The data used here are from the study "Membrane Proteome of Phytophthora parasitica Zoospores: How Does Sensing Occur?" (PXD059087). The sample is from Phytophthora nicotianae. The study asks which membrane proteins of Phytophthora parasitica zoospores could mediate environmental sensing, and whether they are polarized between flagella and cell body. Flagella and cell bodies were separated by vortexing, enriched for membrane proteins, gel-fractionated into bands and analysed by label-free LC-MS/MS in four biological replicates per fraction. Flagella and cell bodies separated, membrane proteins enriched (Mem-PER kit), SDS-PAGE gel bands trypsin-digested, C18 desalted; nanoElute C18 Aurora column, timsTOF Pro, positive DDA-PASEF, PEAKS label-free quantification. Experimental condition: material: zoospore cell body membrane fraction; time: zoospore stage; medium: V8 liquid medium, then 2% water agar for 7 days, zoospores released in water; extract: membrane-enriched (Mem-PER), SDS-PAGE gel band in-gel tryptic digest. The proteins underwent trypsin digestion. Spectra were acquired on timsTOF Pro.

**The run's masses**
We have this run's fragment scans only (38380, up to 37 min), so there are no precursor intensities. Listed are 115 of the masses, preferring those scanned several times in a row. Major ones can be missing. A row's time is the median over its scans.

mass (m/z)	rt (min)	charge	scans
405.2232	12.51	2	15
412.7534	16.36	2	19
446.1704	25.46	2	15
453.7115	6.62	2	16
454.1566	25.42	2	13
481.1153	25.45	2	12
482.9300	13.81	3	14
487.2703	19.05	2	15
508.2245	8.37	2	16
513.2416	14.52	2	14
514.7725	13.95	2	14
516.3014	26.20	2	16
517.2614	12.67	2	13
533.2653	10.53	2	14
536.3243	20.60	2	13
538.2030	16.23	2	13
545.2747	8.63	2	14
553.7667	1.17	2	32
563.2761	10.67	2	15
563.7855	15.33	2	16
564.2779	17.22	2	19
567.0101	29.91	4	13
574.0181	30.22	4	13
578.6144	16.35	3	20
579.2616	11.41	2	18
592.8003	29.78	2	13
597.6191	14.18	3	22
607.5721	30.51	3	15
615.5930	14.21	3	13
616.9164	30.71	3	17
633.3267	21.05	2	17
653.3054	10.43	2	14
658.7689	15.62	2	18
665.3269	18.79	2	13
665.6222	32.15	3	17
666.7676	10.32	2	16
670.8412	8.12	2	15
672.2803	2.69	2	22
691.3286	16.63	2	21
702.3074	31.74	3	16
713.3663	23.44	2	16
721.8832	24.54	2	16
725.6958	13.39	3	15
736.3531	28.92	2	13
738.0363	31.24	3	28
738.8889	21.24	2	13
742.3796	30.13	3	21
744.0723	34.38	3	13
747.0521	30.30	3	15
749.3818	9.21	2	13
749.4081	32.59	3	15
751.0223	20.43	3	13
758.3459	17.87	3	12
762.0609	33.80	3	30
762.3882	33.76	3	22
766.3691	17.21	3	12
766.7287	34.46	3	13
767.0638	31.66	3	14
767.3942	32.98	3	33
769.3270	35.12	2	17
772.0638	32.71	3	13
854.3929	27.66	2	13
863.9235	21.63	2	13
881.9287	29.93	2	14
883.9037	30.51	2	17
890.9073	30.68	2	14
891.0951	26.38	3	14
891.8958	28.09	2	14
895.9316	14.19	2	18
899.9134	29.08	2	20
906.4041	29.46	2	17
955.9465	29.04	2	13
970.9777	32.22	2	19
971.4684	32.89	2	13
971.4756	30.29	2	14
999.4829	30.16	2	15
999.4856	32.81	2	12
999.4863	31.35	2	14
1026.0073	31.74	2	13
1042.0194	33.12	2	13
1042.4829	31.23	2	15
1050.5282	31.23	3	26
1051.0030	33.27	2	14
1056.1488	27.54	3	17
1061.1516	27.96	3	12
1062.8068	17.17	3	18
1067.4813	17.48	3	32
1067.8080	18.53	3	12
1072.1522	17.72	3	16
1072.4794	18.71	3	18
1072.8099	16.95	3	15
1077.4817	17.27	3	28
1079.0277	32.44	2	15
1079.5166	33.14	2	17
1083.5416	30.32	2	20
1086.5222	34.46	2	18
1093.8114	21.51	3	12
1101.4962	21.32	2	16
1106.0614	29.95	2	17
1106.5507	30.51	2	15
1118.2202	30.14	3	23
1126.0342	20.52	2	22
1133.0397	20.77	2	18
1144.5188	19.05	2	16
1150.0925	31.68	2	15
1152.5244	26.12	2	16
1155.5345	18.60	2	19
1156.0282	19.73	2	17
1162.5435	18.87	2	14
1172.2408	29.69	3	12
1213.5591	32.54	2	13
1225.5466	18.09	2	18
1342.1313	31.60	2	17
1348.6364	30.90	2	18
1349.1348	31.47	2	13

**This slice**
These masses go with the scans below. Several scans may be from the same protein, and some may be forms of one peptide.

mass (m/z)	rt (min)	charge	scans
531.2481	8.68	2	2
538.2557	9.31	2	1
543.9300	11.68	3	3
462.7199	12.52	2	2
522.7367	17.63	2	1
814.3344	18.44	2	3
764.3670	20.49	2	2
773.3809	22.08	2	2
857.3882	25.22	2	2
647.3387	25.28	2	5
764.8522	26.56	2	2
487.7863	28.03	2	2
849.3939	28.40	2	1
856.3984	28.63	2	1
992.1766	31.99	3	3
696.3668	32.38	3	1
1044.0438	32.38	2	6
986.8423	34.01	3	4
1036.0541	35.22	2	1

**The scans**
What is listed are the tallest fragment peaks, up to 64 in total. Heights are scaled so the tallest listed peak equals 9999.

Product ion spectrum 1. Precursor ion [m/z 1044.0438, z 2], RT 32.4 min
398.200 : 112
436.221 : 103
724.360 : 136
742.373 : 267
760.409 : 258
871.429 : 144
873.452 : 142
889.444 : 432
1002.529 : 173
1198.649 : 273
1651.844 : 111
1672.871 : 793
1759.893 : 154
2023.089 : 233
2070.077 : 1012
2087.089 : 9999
Interpretation: VQTSPAGTFPVELGPAVAAM(ox)K, probability 0.90
From: Phosphate carrier protein (AM587_10009230, W2LSR8)
Peak assignments: 398.200 (b4-H2O), 436.221 (y4), 724.360 (b8-H2O), 742.373 (b8), 760.409 (y8), 871.429 (b9-H2O), 889.444 (b9), 1002.529 (y10), 1198.649 (y12), 1651.844 (b17), 2087.089 (p)

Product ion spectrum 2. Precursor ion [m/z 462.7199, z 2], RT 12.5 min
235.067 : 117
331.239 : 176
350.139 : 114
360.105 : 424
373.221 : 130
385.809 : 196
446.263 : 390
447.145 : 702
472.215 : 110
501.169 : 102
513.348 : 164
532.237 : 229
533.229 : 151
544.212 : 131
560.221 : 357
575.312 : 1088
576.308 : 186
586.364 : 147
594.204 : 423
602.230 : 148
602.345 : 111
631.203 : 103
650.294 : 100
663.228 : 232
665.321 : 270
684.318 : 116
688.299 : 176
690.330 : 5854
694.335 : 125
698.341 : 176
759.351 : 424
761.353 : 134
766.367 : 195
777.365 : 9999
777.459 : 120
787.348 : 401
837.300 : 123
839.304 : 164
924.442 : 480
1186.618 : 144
Interpretation: FSDEDIAK, probability 0.99
From: Malate dehydrogenase (AM587_10008655, W2GZQ5)
Peak assignments: 331.239 (y3), 350.139 (b3), 360.105 (internal-DED), 446.263 (y4), 575.312 (y5), 594.204 (b5), 690.330 (y6), 759.351 (y7-H2O), 777.365 (y7)

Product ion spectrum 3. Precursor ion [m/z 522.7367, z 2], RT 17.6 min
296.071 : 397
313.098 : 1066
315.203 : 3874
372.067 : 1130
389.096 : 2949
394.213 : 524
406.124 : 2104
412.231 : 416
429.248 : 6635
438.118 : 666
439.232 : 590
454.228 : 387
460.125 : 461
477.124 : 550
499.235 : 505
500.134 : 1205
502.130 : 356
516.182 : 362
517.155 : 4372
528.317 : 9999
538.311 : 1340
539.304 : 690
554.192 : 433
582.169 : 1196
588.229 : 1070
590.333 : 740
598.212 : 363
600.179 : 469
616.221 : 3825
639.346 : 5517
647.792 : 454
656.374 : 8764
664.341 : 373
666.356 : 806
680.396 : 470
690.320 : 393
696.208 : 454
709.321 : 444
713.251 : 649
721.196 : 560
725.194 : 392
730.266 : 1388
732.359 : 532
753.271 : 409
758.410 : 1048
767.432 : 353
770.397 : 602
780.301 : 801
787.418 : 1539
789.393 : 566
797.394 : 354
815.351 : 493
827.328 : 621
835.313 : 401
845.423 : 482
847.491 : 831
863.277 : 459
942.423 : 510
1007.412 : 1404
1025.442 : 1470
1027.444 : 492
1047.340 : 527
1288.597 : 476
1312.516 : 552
Interpretation: C(cam)N(-nh3)MQVNPAK, probability 0.75
From: Phosphate carrier protein (AM587_10009230, W2LSR8), if the peptide is right
Peak assignments: 315.203 (y3), 372.067 (b3-NH3), 389.096 (b3), 394.213 (y7(2+)), 429.248 (y4), 439.232 (internal-QVNP), 500.134 (b4-NH3), 517.155 (b4), 528.317 (y5), 588.229 (a5), 598.212 (b5-H2O), 616.221 (b5), 639.346 (y6-NH3), 656.374 (y6), 713.251 (b6-NH3), 730.266 (b6), 770.397 (y7-NH3), 787.418 (y7), 827.328 (b7)

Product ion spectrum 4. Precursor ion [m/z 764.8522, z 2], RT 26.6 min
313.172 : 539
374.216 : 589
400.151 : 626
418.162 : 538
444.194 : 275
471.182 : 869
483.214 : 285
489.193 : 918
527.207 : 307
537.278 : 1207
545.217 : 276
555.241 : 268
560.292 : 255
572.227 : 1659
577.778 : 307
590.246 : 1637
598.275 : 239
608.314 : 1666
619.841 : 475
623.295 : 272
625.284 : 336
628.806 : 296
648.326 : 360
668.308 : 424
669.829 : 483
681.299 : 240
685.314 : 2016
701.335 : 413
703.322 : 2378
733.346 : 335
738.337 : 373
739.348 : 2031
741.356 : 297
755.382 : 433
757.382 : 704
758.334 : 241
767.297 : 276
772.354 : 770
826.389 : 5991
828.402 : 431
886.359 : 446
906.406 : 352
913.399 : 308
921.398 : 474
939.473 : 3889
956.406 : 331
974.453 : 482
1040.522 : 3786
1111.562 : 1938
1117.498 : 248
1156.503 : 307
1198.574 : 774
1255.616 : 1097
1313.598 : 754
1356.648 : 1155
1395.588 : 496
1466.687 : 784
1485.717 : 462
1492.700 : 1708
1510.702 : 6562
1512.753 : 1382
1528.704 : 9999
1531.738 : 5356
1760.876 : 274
Interpretation: N(deam)GTGSATLSMAYAGAR, probability 0.98
From: Malate dehydrogenase (AM587_10008655, W2GZQ5)
Peak assignments: 374.216 (y4), 400.151 (b5-H2O), 418.162 (b5), 471.182 (b6-H2O), 489.193 (b6), 537.278 (y5), 572.227 (b7-H2O), 590.246 (b7), 608.314 (y6), 669.829 (y14-H2O(2+)), 685.314 (b8-H2O), 703.322 (b8), 739.348 (y7), 772.354 (b9-H2O), 826.389 (y8), 921.398 (b10), 939.473 (y9), 1040.522 (y10), 1111.562 (y11), 1198.574 (y12), 1255.616 (y13), 1356.648 (y14), 1528.704 (p)

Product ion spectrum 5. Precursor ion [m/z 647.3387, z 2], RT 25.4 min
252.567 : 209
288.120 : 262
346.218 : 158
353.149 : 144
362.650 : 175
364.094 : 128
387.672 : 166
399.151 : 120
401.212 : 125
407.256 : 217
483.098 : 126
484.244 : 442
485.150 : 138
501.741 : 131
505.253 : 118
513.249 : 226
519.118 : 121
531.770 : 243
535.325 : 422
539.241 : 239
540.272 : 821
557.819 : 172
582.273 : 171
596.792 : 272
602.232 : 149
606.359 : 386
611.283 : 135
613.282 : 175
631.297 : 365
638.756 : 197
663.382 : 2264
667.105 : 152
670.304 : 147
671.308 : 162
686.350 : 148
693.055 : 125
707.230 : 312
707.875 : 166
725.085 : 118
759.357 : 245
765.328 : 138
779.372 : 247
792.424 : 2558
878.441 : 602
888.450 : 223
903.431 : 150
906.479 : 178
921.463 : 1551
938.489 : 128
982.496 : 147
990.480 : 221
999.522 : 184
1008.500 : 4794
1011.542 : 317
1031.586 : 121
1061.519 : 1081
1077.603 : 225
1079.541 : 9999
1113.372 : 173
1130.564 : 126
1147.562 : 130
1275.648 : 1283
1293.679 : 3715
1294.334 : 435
Interpretation: TIASEEGAGALFK, probability 0.99
From: Phosphate carrier protein (AM587_10009230, W2LSR8)
Peak assignments: 288.120 (internal-ASE), 484.244 (b5-H2O), 535.325 (y5), 540.272 (y11(2+)), 606.359 (y6), 613.282 (b6-H2O), 631.297 (b6), 663.382 (y7), 670.304 (b7-H2O), 759.357 (b8), 792.424 (y8), 921.463 (y9), 982.496 (b11-H2O), 990.480 (y10-H2O), 1008.500 (y10), 1061.519 (y11-H2O), 1079.541 (y11), 1147.562 (b12)

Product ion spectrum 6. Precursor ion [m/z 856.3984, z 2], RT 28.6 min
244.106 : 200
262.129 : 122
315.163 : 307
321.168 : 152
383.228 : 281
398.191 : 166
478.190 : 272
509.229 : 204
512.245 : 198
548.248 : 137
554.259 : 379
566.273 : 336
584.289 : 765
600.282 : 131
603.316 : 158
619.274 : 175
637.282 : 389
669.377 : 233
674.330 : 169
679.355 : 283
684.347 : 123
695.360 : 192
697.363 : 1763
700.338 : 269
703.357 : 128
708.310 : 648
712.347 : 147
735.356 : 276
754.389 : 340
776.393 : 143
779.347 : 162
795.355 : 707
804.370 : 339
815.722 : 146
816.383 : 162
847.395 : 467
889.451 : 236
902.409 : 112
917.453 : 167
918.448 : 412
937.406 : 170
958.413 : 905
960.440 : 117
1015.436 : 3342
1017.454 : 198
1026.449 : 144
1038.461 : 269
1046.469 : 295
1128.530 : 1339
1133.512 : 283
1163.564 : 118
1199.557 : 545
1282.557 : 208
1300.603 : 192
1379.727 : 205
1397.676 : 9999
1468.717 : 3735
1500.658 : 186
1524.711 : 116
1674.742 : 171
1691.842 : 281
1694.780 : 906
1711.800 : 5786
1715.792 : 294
Interpretation: GWAPTAIGYSAQGMC(pam)K, probability 0.70
From: Phosphate carrier protein (AM587_10009230, W2LSR8), if the peptide is right
Peak assignments: 244.106 (b2), 383.228 (internal-PTAI), 509.229 (y4), 566.273 (b6-H2O), 584.289 (b6), 600.282 (y11(2+)), 603.316 (internal-PTAIGY), 637.282 (y5), 669.377 (a7), 679.355 (b7-H2O), 697.363 (b7), 708.310 (y6), 754.389 (b8), 795.355 (y7), 847.395 (p-H2O(2+)), 917.453 (b9), 958.413 (y8), 1015.436 (y9), 1128.530 (y10), 1199.557 (y11), 1300.603 (y12), 1397.676 (y13), 1468.717 (y14), 1711.800 (p)

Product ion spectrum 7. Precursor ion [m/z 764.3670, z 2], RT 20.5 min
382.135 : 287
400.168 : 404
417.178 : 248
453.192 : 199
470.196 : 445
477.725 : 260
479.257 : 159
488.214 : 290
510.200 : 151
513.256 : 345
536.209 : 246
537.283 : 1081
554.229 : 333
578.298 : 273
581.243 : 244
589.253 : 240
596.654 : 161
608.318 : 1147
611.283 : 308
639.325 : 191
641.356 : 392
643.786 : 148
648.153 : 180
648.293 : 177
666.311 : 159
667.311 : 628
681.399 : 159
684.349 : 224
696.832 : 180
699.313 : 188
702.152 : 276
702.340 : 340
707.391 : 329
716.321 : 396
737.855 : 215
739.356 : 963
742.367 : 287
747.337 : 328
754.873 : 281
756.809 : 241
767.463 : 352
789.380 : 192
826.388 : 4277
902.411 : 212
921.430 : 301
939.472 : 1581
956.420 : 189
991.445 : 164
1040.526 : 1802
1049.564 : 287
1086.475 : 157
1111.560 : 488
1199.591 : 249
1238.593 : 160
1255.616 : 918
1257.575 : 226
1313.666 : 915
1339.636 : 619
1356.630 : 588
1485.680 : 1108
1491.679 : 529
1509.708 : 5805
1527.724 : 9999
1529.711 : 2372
Relative to scan 4, the neutral mass is about 0.97 Da lighter. Shared peaks include that scan's y5, y6, y7, y8, y9, y10, y11 and y13. Moved by the same mass: scan 4's b6 to 488.214, b8 to 702.340.
Interpretation: NGTGSATLSMAYAGAR, probability 0.99
From: Malate dehydrogenase (AM587_10008655, W2GZQ5)
Peak assignments: 417.178 (b5), 470.196 (b6-H2O), 488.214 (b6), 537.283 (y5), 589.253 (b7), 608.318 (y6), 702.340 (b8), 739.356 (y7), 789.380 (b9), 826.388 (y8), 902.411 (b10-H2O), 939.472 (y9), 991.445 (b11), 1040.526 (y10), 1111.560 (y11), 1238.593 (y13-NH3), 1255.616 (y13), 1339.636 (y14-NH3), 1527.724 (p)

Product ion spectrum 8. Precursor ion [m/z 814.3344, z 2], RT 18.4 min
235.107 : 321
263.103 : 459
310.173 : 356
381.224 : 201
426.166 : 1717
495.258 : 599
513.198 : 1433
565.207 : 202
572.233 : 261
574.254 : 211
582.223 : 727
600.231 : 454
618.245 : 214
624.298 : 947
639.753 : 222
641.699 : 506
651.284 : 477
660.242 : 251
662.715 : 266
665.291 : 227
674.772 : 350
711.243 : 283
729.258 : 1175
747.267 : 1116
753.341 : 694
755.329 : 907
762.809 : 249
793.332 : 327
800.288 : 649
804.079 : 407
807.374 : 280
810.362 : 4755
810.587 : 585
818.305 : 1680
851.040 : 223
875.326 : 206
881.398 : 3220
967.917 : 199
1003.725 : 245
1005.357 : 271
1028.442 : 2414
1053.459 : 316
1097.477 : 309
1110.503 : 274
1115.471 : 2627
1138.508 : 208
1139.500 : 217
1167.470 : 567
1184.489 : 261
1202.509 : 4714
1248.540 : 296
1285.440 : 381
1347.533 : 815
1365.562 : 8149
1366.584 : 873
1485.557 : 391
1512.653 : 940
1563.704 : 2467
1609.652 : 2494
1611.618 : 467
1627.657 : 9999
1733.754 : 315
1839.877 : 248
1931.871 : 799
Interpretation: DFYSSM(ox)AGEENAYK, probability 0.99
From: Phosphate carrier protein (AM587_10009230, W2LSR8)
Peak assignments: 235.107 (a2), 263.103 (b2), 310.173 (y2), 426.166 (b3), 495.258 (y4), 513.198 (b4), 572.233 (a5), 582.223 (b5-H2O), 600.231 (b5), 624.298 (y5), 674.772 (y12-NH3(2+)), 729.258 (b6-H2O), 747.267 (b6), 753.341 (y6), 793.332 (y7-NH3), 800.288 (b7-H2O), 810.362 (y7), 818.305 (b7), 875.326 (b8), 881.398 (y8), 1028.442 (y9), 1115.471 (y10), 1138.508 (y11-CH4SO), 1184.489 (y11-H2O), 1202.509 (y11), 1365.562 (y12), 1512.653 (y13), 1627.657 (p)

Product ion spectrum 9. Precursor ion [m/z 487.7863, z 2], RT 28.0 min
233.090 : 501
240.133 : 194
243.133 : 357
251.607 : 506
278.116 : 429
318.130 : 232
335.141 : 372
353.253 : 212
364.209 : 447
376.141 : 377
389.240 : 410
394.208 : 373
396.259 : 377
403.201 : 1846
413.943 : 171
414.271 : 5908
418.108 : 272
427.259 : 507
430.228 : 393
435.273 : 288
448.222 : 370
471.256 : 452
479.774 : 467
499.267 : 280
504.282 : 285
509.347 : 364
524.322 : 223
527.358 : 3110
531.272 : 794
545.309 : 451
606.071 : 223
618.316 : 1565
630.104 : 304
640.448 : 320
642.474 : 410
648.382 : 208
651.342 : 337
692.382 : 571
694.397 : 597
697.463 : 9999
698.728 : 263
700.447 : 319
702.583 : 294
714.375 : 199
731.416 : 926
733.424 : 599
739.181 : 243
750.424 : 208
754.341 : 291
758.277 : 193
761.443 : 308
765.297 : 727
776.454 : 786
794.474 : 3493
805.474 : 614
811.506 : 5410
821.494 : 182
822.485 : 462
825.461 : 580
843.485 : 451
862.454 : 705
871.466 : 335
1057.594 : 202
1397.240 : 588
Interpretation: YNGLLPGLK, probability 0.99
From: Phosphate carrier protein (AM587_10009230, W2LSR8)
Peak assignments: 278.116 (b2), 335.141 (b3), 414.271 (y4), 448.222 (b4), 527.358 (y5), 640.448 (y6), 697.463 (y7), 794.474 (y8-NH3), 811.506 (y8)

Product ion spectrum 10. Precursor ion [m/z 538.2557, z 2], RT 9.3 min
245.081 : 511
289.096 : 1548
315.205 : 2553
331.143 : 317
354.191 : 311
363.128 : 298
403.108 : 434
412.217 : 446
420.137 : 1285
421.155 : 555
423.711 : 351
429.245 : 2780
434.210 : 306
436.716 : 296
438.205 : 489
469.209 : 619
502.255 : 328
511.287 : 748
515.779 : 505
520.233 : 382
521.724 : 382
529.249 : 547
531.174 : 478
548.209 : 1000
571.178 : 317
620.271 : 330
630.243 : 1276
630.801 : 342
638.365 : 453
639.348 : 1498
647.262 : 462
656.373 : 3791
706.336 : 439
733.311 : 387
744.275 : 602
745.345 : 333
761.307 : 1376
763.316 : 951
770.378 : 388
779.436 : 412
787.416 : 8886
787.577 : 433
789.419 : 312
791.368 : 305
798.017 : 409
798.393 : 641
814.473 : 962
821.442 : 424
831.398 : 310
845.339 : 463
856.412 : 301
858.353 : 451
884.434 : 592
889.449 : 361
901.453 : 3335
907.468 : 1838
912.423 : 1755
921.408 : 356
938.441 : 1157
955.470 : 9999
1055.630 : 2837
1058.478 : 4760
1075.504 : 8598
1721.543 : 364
Interpretation: C(pam)NMQVNPAK, probability 0.90
From: Phosphate carrier protein (AM587_10009230, W2LSR8)
Peak assignments: 289.096 (b2), 315.205 (y3), 403.108 (b3-NH3), 412.217 (y4-NH3), 420.137 (b3), 429.245 (y4), 511.287 (y5-NH3), 529.249 (p-H2O(2+)), 531.174 (b4-NH3), 630.243 (b5-NH3), 639.348 (y6-NH3), 647.262 (b5), 656.373 (y6), 733.311 (a6), 744.275 (b6-NH3), 761.307 (b6), 770.378 (y7-NH3), 787.416 (y7), 858.353 (b7), 884.434 (y8-NH3), 901.453 (y8), 1075.504 (p)

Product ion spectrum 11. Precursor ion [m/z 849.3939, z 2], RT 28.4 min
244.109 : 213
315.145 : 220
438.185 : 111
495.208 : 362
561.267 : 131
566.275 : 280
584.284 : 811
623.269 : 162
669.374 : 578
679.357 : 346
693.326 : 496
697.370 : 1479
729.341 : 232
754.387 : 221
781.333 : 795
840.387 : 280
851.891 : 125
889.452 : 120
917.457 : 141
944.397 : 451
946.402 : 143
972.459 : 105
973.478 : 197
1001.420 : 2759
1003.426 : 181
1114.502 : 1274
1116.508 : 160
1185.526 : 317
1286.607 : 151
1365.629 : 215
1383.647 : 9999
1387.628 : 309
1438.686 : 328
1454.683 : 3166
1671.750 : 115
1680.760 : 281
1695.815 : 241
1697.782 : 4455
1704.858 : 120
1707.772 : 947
Interpretation: GWAPTAIGYSAQGMC(cam)K, probability 0.99
From: Phosphate carrier protein (AM587_10009230, W2LSR8)
Peak assignments: 244.109 (b2), 315.145 (b3), 438.185 (y3), 495.208 (y4), 566.275 (b6-H2O), 584.284 (b6), 623.269 (y5), 669.374 (a7), 679.357 (b7-H2O), 697.370 (b7), 754.387 (b8), 781.333 (y7), 840.387 (p-H2O(2+)), 917.457 (b9), 944.397 (y8), 1001.420 (y9), 1114.502 (y10), 1185.526 (y11), 1286.607 (y12), 1365.629 (y13-H2O), 1383.647 (y13), 1454.683 (y14), 1697.782 (p)

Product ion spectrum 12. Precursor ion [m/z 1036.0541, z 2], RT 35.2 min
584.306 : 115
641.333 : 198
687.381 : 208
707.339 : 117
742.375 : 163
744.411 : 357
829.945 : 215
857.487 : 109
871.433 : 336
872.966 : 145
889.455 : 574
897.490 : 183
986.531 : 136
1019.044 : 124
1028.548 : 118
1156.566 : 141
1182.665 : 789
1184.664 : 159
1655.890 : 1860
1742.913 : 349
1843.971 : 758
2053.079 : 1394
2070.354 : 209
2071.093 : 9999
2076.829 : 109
Against scan 1, this peptide measures about 15.98 Da lighter. Shared peaks include that scan's b8 and b9. Moved by the same mass: that scan's y10 to 986.531, y12 to 1182.665.
Interpretation: VQTSPAGTFPVELGPAVAAMK, probability 0.99
From: Phosphate carrier protein (AM587_10009230, W2LSR8)
Peak assignments: 584.306 (b6), 641.333 (b7), 687.381 (y7), 742.375 (b8), 744.411 (y8), 857.487 (y9), 871.433 (b9-H2O), 889.455 (b9), 986.531 (y10), 1182.665 (y12), 1655.890 (y17), 1742.913 (y18), 1843.971 (y19), 2071.093 (p)

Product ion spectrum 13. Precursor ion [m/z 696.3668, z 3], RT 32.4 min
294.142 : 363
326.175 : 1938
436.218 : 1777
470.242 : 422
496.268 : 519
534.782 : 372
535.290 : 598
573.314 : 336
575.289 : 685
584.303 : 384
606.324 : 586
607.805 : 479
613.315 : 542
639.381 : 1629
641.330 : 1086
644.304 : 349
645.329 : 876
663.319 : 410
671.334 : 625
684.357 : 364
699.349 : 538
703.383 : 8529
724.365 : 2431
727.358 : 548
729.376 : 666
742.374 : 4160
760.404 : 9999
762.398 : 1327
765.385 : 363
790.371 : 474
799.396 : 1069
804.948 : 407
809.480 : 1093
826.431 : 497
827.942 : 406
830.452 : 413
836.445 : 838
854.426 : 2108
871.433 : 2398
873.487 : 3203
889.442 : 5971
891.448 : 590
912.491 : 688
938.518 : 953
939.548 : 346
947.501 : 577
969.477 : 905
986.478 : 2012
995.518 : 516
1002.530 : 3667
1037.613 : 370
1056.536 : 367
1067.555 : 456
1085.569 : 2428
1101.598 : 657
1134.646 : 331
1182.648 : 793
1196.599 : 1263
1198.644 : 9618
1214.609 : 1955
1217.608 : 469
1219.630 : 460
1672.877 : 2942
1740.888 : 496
Same neutral mass as scan 1, in a different charge state and at about the same time. The peaks in common include that scan's b8, b9, y4, y8, y10 and y12.
Interpretation: VQTSPAGTFPVELGPAVAAM(ox)K, probability 0.99
From: Phosphate carrier protein (AM587_10009230, W2LSR8)
Peak assignments: 436.218 (y4), 535.290 (y5), 584.303 (b6), 606.324 (y6), 639.381 (y7-CH4SO), 641.330 (b7), 703.383 (y7), 724.365 (b8-H2O), 742.374 (b8), 760.404 (y8), 827.942 (y17-NH3(2+)), 836.445 (y17(2+)), 871.433 (b9-H2O), 873.487 (y9), 889.442 (b9), 969.477 (b10-NH3), 1002.530 (y10), 1067.555 (b11-H2O), 1085.569 (b11), 1101.598 (y11), 1134.646 (y12-CH4SO), 1196.599 (b12-H2O), 1198.644 (y12), 1214.609 (b12), 1740.888 (y18-H2O)

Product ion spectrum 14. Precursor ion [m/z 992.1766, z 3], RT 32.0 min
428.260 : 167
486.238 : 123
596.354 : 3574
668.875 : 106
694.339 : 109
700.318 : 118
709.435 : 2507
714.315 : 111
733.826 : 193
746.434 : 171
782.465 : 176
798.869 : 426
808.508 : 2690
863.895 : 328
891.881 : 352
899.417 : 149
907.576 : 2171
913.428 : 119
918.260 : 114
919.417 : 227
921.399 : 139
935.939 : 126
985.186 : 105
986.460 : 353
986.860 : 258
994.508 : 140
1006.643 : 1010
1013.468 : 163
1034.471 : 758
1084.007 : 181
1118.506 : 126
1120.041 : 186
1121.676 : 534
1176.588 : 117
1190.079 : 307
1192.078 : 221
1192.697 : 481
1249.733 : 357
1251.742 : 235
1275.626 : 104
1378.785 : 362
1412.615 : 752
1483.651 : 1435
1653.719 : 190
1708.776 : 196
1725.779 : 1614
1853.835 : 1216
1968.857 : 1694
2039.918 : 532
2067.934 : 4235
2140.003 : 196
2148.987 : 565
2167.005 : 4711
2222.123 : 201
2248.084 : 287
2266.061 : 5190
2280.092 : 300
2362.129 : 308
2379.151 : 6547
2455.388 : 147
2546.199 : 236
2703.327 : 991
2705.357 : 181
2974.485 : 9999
Interpretation: AEVTGHVGM(ox)EQAGEALEGADVVVIPAGVPR, probability 0.90
From: Malate dehydrogenase (AM587_10008655, W2GZQ5)
Peak assignments: 428.260 (y4), 596.354 (y6), 709.435 (y7), 733.826 (b15-NH3(2+)), 746.434 (y15(2+)), 798.869 (b16(2+)), 808.508 (y8), 907.576 (y9), 1006.643 (y10), 1034.471 (b21(2+)), 1084.007 (b22(2+)), 1121.676 (y11), 1190.079 (b24(2+)), 1192.697 (y12), 1249.733 (y13), 1378.785 (y14), 1412.615 (b14), 1483.651 (b15), 1708.776 (b17-NH3), 1725.779 (b17), 1853.835 (b19), 1968.857 (b20), 2067.934 (b21), 2148.987 (b22-H2O), 2167.005 (b22), 2248.084 (b23-H2O), 2266.061 (b23), 2362.129 (b24-NH3), 2379.151 (b24), 2703.327 (b28), 2974.485 (p)

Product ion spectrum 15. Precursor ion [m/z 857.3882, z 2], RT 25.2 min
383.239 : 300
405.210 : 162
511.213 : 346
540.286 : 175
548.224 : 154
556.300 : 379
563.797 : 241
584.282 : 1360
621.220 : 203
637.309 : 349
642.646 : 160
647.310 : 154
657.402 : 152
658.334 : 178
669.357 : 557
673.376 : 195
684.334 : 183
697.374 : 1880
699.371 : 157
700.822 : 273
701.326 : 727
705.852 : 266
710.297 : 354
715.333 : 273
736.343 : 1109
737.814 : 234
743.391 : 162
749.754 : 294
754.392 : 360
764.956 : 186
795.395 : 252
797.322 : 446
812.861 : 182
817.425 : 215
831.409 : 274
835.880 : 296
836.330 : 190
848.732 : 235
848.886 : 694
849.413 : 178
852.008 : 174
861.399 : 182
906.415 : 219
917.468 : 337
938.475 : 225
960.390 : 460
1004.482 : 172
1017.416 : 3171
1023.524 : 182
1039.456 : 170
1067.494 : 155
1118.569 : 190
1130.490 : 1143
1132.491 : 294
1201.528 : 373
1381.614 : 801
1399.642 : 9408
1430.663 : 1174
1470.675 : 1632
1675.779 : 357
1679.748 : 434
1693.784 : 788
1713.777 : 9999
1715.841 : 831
Compared with scan 11, this peptide measures about 15.99 Da heavier. The peaks in common include that scan's b6, b7, b8 and b9. Moved by the same mass: scan 11's y7 to 797.322, y8 to 960.390, y9 to 1017.416, y10 to 1130.490, y11 to 1201.528.
Interpretation: GWAPTAIGYSAQGM(ox)C(cam)K, probability 0.99
From: Phosphate carrier protein (AM587_10009230, W2LSR8)
Peak assignments: 584.282 (b6), 697.374 (b7), 710.297 (y6), 754.392 (b8), 797.322 (y7), 848.886 (p-NH3(2+)), 917.468 (b9), 960.390 (y8), 1004.482 (b10), 1017.416 (y9), 1130.490 (y10), 1201.528 (y11), 1381.614 (y13-H2O), 1399.642 (y13), 1470.675 (y14), 1713.777 (p)

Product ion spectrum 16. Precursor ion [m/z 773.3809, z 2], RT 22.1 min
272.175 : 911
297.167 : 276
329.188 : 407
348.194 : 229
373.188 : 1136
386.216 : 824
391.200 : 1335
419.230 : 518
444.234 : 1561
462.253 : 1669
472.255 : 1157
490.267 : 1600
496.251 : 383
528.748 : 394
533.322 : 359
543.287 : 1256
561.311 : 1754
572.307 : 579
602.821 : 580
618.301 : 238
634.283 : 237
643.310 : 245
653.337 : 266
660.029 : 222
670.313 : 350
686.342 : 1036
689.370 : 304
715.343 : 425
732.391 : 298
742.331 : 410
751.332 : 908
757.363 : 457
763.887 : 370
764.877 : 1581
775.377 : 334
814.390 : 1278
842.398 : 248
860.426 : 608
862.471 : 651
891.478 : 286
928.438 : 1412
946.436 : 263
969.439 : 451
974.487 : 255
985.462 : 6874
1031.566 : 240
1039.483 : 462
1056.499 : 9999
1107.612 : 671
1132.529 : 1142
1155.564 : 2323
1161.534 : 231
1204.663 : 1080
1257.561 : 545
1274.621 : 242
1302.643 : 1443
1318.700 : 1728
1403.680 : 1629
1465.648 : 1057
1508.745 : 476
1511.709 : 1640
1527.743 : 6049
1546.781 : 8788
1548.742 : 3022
Interpretation: AATFVAGNQNWNPR, probability 0.99
From: Malate dehydrogenase (AM587_10008655, W2GZQ5)
Peak assignments: 272.175 (y2), 348.194 (internal-TFV), 373.188 (b4-H2O), 386.216 (y3), 391.200 (b4), 419.230 (internal-ATFV), 472.255 (b5-H2O), 490.267 (b5), 528.748 (y9(2+)), 543.287 (b6-H2O), 561.311 (b6), 643.310 (y11-NH3(2+)), 686.342 (y5), 715.343 (b8-NH3), 764.877 (p-NH3(2+)), 814.390 (y6), 860.426 (b9), 928.438 (y7), 974.487 (b10), 985.462 (y8), 1039.483 (y9-NH3), 1056.499 (y9), 1155.564 (y10), 1257.561 (b12-NH3), 1302.643 (y11), 1403.680 (y12)

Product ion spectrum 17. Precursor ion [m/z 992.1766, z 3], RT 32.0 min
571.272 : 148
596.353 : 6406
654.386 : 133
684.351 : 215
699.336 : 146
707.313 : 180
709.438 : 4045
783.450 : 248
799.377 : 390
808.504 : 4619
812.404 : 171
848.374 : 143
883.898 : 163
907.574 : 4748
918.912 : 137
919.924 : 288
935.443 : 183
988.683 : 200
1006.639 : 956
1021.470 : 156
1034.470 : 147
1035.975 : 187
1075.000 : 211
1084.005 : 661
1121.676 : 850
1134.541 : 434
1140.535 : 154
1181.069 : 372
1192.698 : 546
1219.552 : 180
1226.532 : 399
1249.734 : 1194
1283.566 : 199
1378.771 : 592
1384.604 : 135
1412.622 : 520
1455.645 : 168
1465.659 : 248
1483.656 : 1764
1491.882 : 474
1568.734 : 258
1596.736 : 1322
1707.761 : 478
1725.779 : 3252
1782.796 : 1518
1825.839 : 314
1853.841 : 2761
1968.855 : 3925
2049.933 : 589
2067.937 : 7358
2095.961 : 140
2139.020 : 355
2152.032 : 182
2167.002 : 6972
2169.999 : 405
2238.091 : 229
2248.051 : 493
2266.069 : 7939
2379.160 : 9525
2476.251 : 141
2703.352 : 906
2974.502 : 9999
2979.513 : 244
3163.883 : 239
The same precursor as scan 14 and at about the same time. Shared peaks include that scan's y7, y8, y9, y10, y11, y12, y13 and y14.
Interpretation: AEVTGHVGM(ox)EQAGEALEGADVVVIPAGVPR, probability 0.99
From: Malate dehydrogenase (AM587_10008655, W2GZQ5)
Peak assignments: 596.353 (y6), 709.438 (y7), 808.504 (y8), 907.574 (y9), 918.912 (b19-NH3(2+)), 1006.639 (y10), 1034.470 (b21(2+)), 1075.000 (b22-H2O(2+)), 1084.005 (b22(2+)), 1121.676 (y11), 1181.069 (b24-H2O(2+)), 1192.698 (y12), 1226.532 (b12), 1249.734 (y13), 1283.566 (b13), 1378.771 (y14), 1412.622 (b14), 1465.659 (b15-H2O), 1483.656 (b15), 1568.734 (a16), 1596.736 (b16), 1707.761 (b17-H2O), 1725.779 (b17), 1782.796 (b18), 1825.839 (a19), 1853.841 (b19), 1968.855 (b20), 2049.933 (b21-H2O), 2067.937 (b21), 2139.020 (a22), 2167.002 (b22), 2248.051 (b23-H2O), 2266.069 (b23), 2379.160 (b24), 2703.352 (b28), 2974.502 (p)

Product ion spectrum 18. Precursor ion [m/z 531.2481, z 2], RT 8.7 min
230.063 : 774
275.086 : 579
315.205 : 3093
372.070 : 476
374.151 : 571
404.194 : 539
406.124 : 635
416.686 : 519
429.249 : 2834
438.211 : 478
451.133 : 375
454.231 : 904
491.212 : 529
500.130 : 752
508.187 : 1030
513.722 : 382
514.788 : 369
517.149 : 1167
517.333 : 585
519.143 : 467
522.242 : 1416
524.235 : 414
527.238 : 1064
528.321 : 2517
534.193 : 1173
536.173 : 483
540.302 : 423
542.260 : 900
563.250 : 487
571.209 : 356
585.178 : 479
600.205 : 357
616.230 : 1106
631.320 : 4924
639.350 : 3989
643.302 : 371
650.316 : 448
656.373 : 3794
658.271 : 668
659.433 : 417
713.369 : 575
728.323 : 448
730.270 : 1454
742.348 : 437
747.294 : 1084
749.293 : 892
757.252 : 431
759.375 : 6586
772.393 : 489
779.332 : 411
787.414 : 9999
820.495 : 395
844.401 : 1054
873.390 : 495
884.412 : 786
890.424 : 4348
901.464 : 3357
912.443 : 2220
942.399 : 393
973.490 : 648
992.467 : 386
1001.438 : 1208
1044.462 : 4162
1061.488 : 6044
Against scan 10, this peptide measures about 14.02 Da lighter. Recurring here: that scan's y3, y4, y6, y7 and y8. Moved by the same mass: that scan's b2 to 275.086, b3 to 406.124, b6 to 747.294.
Interpretation: C(cam)NMQVNPAK, probability 0.99
From: Phosphate carrier protein (AM587_10009230, W2LSR8)
Peak assignments: 275.086 (b2), 315.205 (y3), 374.151 (internal-NMQ), 406.124 (b3), 429.249 (y4), 517.149 (b4-NH3), 522.242 (p-H2O(2+)), 528.321 (y5), 534.193 (b4), 616.230 (b5-NH3), 639.350 (y6-NH3), 656.373 (y6), 730.270 (b6-NH3), 747.294 (b6), 787.414 (y7), 901.464 (y8), 1061.488 (p)
Looks chimeric with: ATMQNLNDR, 2+, precursor 531.75. Ions: 404.194 (y3), 631.320 (y5), 759.375 (y6), 890.424 (y7)

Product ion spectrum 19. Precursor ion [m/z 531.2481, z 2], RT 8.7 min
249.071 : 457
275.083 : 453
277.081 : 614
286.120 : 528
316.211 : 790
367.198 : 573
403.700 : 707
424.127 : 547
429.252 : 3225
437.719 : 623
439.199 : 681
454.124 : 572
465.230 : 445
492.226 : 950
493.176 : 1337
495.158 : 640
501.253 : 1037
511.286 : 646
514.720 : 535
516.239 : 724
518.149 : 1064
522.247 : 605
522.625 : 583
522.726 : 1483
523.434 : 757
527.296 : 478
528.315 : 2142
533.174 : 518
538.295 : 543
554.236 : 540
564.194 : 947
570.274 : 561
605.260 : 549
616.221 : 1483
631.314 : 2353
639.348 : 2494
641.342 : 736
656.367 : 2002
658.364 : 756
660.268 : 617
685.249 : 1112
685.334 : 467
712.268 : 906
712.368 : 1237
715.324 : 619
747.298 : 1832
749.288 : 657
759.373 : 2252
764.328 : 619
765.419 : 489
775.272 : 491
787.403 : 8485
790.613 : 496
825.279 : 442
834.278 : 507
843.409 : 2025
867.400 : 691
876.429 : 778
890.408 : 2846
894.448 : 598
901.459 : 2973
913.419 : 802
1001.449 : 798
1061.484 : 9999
The same precursor as scan 18 and at about the same time. Shared peaks include that scan's b2, b6, y4, y5, y6, y7 and y8.
Interpretation: C(cam)NMQVNPAK, probability 0.99
From: Phosphate carrier protein (AM587_10009230, W2LSR8)
Peak assignments: 275.083 (b2), 429.252 (y4), 511.286 (y5-NH3), 522.247 (p-H2O(2+)), 522.726 (p-NH3(2+)), 528.315 (y5), 616.221 (b5-NH3), 639.348 (y6-NH3), 656.367 (y6), 747.298 (b6), 787.403 (y7), 901.459 (y8), 1061.484 (p)

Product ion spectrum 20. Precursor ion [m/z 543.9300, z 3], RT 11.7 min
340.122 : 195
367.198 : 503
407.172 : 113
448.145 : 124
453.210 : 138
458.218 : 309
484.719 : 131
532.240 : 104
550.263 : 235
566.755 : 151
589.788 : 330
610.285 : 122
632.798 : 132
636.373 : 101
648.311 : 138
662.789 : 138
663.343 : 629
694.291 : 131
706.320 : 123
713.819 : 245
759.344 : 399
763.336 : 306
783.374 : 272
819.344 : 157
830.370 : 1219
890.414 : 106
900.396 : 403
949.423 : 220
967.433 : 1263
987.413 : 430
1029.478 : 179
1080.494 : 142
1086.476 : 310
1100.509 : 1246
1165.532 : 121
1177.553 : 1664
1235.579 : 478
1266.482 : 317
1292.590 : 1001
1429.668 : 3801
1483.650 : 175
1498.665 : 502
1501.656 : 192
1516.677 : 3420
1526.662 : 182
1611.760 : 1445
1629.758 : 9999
Interpretation: LSHDPIHDNAYYGK, probability 0.99
From: Phosphate carrier protein (AM587_10009230, W2LSR8)
Peak assignments: 340.122 (internal-SHD), 367.198 (y3), 407.172 (y7-NH3(2+)), 453.210 (b4), 458.218 (b8(2+)), 532.240 (y9-NH3(2+)), 550.263 (b5), 648.311 (internal-PIHDNA), 663.343 (b6), 706.320 (y12-H2O(2+)), 713.819 (b12(2+)), 830.370 (y7), 949.423 (y8-H2O), 967.433 (y8), 1029.478 (b9), 1080.494 (y9), 1100.509 (b10), 1177.553 (y10), 1292.590 (y11), 1429.668 (y12), 1483.650 (b13), 1498.665 (y13-H2O), 1516.677 (y13), 1629.758 (p)

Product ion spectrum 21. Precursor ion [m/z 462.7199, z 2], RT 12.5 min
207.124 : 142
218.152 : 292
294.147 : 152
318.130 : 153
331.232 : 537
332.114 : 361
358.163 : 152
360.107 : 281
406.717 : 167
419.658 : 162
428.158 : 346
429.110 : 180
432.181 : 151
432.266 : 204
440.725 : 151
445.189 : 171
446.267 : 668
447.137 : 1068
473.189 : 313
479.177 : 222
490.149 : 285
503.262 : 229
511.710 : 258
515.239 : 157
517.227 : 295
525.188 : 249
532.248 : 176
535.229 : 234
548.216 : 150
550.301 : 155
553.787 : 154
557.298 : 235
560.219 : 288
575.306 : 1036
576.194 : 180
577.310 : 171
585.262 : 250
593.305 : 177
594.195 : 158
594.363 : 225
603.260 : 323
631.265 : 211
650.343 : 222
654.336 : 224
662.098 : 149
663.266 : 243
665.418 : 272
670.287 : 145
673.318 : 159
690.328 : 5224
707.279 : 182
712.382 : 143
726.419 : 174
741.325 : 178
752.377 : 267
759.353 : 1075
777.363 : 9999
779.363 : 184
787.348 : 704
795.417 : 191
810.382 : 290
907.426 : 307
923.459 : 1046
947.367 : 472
The same precursor as scan 2 and at about the same time. Recurring here: scan 2's b5, y3, y4, y5, y6 and y7.
Interpretation: FSDEDIAK, probability 0.99
From: Malate dehydrogenase (AM587_10008655, W2GZQ5)
Peak assignments: 218.152 (y2), 331.232 (y3), 358.163 (internal-EDI), 446.267 (y4), 447.137 (internal-SDED), 473.189 (internal-DEDI), 479.177 (b4), 557.298 (y5-H2O), 575.306 (y5), 576.194 (b5-H2O), 594.195 (b5), 690.328 (y6), 707.279 (b6), 759.353 (y7-H2O), 777.363 (y7)

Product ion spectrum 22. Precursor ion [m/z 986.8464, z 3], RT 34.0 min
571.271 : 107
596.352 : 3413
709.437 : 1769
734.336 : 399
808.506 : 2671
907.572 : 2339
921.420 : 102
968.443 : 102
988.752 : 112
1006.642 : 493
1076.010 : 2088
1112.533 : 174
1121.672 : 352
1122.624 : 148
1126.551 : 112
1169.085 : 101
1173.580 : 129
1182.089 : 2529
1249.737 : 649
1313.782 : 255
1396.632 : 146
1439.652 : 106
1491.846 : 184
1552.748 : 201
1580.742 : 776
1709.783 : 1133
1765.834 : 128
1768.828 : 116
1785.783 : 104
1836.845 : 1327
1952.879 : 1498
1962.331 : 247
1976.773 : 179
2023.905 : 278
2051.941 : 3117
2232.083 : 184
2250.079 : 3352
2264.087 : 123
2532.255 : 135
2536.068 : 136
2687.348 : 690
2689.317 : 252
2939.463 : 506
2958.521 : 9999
Compared with scan 14, the neutral mass is about 15.99 Da lighter. Recurring here: that scan's y6, y7, y8, y9, y10, y11 and y13. Shifted by that mass, divided by the ion's charge: that scan's b14 to 1396.632, b17 to 1709.783, b20 to 1952.879, b21 to 2051.941, b22(2+) to 1076.010.
Interpretation: AEVTGHVGMEQAGEALEGADVVVIPAGVPR, probability 0.90
From: Malate dehydrogenase (AM587_10008655, W2GZQ5)
Peak assignments: 596.352 (y6), 709.437 (y7), 734.336 (b15(2+)), 808.506 (y8), 907.572 (y9), 1006.642 (y10), 1076.010 (b22(2+)), 1121.672 (y11), 1173.580 (b24-NH3(2+)), 1182.089 (b24(2+)), 1249.737 (y13), 1396.632 (b14), 1491.846 (y15), 1552.748 (a16), 1580.742 (b16), 1709.783 (b17), 1952.879 (b20), 2051.941 (b21), 2232.083 (b23-H2O), 2250.079 (b23), 2687.348 (b28), 2958.521 (p)

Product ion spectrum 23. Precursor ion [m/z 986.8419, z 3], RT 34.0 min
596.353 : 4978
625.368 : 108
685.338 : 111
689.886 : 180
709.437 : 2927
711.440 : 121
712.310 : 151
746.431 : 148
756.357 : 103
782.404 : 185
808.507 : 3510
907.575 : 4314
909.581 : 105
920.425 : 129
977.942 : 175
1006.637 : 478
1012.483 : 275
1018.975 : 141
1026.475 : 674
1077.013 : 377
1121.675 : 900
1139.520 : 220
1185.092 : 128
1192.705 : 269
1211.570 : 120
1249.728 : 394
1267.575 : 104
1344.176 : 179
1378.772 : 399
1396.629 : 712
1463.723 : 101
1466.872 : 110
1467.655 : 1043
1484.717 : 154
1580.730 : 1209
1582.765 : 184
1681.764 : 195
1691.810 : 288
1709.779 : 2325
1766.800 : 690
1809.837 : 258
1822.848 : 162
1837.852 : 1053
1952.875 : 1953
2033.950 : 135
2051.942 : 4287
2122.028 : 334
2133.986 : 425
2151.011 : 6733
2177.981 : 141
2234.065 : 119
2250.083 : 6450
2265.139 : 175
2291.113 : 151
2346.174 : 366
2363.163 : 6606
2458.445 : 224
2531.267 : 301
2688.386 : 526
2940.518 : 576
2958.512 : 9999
Same precursor as scan 22 and at about the same time. Shared peaks include that scan's b23, y6, y7, y8, y9, y10, y11 and y13.
Interpretation: AEVTGHVGMEQAGEALEGADVVVIPAGVPR, probability 0.99
From: Malate dehydrogenase (AM587_10008655, W2GZQ5)
Peak assignments: 596.353 (y6), 625.368 (y13(2+)), 689.886 (y14(2+)), 709.437 (y7), 746.431 (y15(2+)), 808.507 (y8), 907.575 (y9), 1006.637 (y10), 1026.475 (b21(2+)), 1121.675 (y11), 1139.520 (b11), 1192.705 (y12), 1249.728 (y13), 1267.575 (b13), 1344.176 (b28(2+)), 1378.772 (y14), 1396.629 (b14), 1467.655 (b15), 1580.730 (b16), 1709.779 (b17), 1766.800 (b18), 1809.837 (a19), 1837.852 (b19), 1952.875 (b20), 2033.950 (b21-H2O), 2051.942 (b21), 2133.986 (b22-NH3), 2151.011 (b22), 2250.083 (b23), 2265.139 (y23), 2363.163 (b24), 2531.267 (b26), 2958.512 (p)

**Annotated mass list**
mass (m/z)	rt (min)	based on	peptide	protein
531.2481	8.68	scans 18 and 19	C(cam)NMQVNPAK	Phosphate carrier protein (W2LSR8)
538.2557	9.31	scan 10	C(pam)NMQVNPAK	Phosphate carrier protein (W2LSR8)
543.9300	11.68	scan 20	LSHDPIHDNAYYGK	Phosphate carrier protein (W2LSR8)
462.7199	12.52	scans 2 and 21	FSDEDIAK	Malate dehydrogenase (W2GZQ5)
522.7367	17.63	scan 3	C(cam)N(-nh3)MQVNPAK (uncertain)	Phosphate carrier protein (W2LSR8), if the peptide is right
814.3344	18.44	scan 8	DFYSSM(ox)AGEENAYK	Phosphate carrier protein (W2LSR8)
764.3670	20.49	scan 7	NGTGSATLSMAYAGAR	Malate dehydrogenase (W2GZQ5)
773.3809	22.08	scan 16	AATFVAGNQNWNPR	Malate dehydrogenase (W2GZQ5)
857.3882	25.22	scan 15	GWAPTAIGYSAQGM(ox)C(cam)K	Phosphate carrier protein (W2LSR8)
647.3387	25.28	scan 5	TIASEEGAGALFK	Phosphate carrier protein (W2LSR8)
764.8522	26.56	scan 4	N(deam)GTGSATLSMAYAGAR	Malate dehydrogenase (W2GZQ5)
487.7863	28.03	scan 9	YNGLLPGLK	Phosphate carrier protein (W2LSR8)
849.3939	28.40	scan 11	GWAPTAIGYSAQGMC(cam)K	Phosphate carrier protein (W2LSR8)
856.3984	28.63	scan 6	GWAPTAIGYSAQGMC(pam)K (uncertain)	Phosphate carrier protein (W2LSR8), if the peptide is right
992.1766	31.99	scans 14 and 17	AEVTGHVGM(ox)EQAGEALEGADVVVIPAGVPR	Malate dehydrogenase (W2GZQ5)
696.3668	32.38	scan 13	VQTSPAGTFPVELGPAVAAM(ox)K	Phosphate carrier protein (W2LSR8)
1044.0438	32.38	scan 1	VQTSPAGTFPVELGPAVAAM(ox)K	Phosphate carrier protein (W2LSR8)
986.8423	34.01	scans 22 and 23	AEVTGHVGMEQAGEALEGADVVVIPAGVPR	Malate dehydrogenase (W2GZQ5)
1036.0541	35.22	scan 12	VQTSPAGTFPVELGPAVAAMK	Phosphate carrier protein (W2LSR8)

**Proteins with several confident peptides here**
- Scans 1, 5, 8, 9, 10, 11, 12, 13, 15, 18, 19 and 20: 7 peptides of Phosphate carrier protein (AM587_10009230, W2LSR8). These scans cover residues 40-53, 77-123, 132-145 and 176-196 of its 345 residues. Scans 3 and 6 may belong here too.
- Scans 2, 4, 7, 14, 16, 17, 21, 22 and 23: 4 peptides of Malate dehydrogenase (AM587_10008655, W2GZQ5). These scans cover residues 74-103, 176-189, 216-223 and 240-255 of its 335 residues.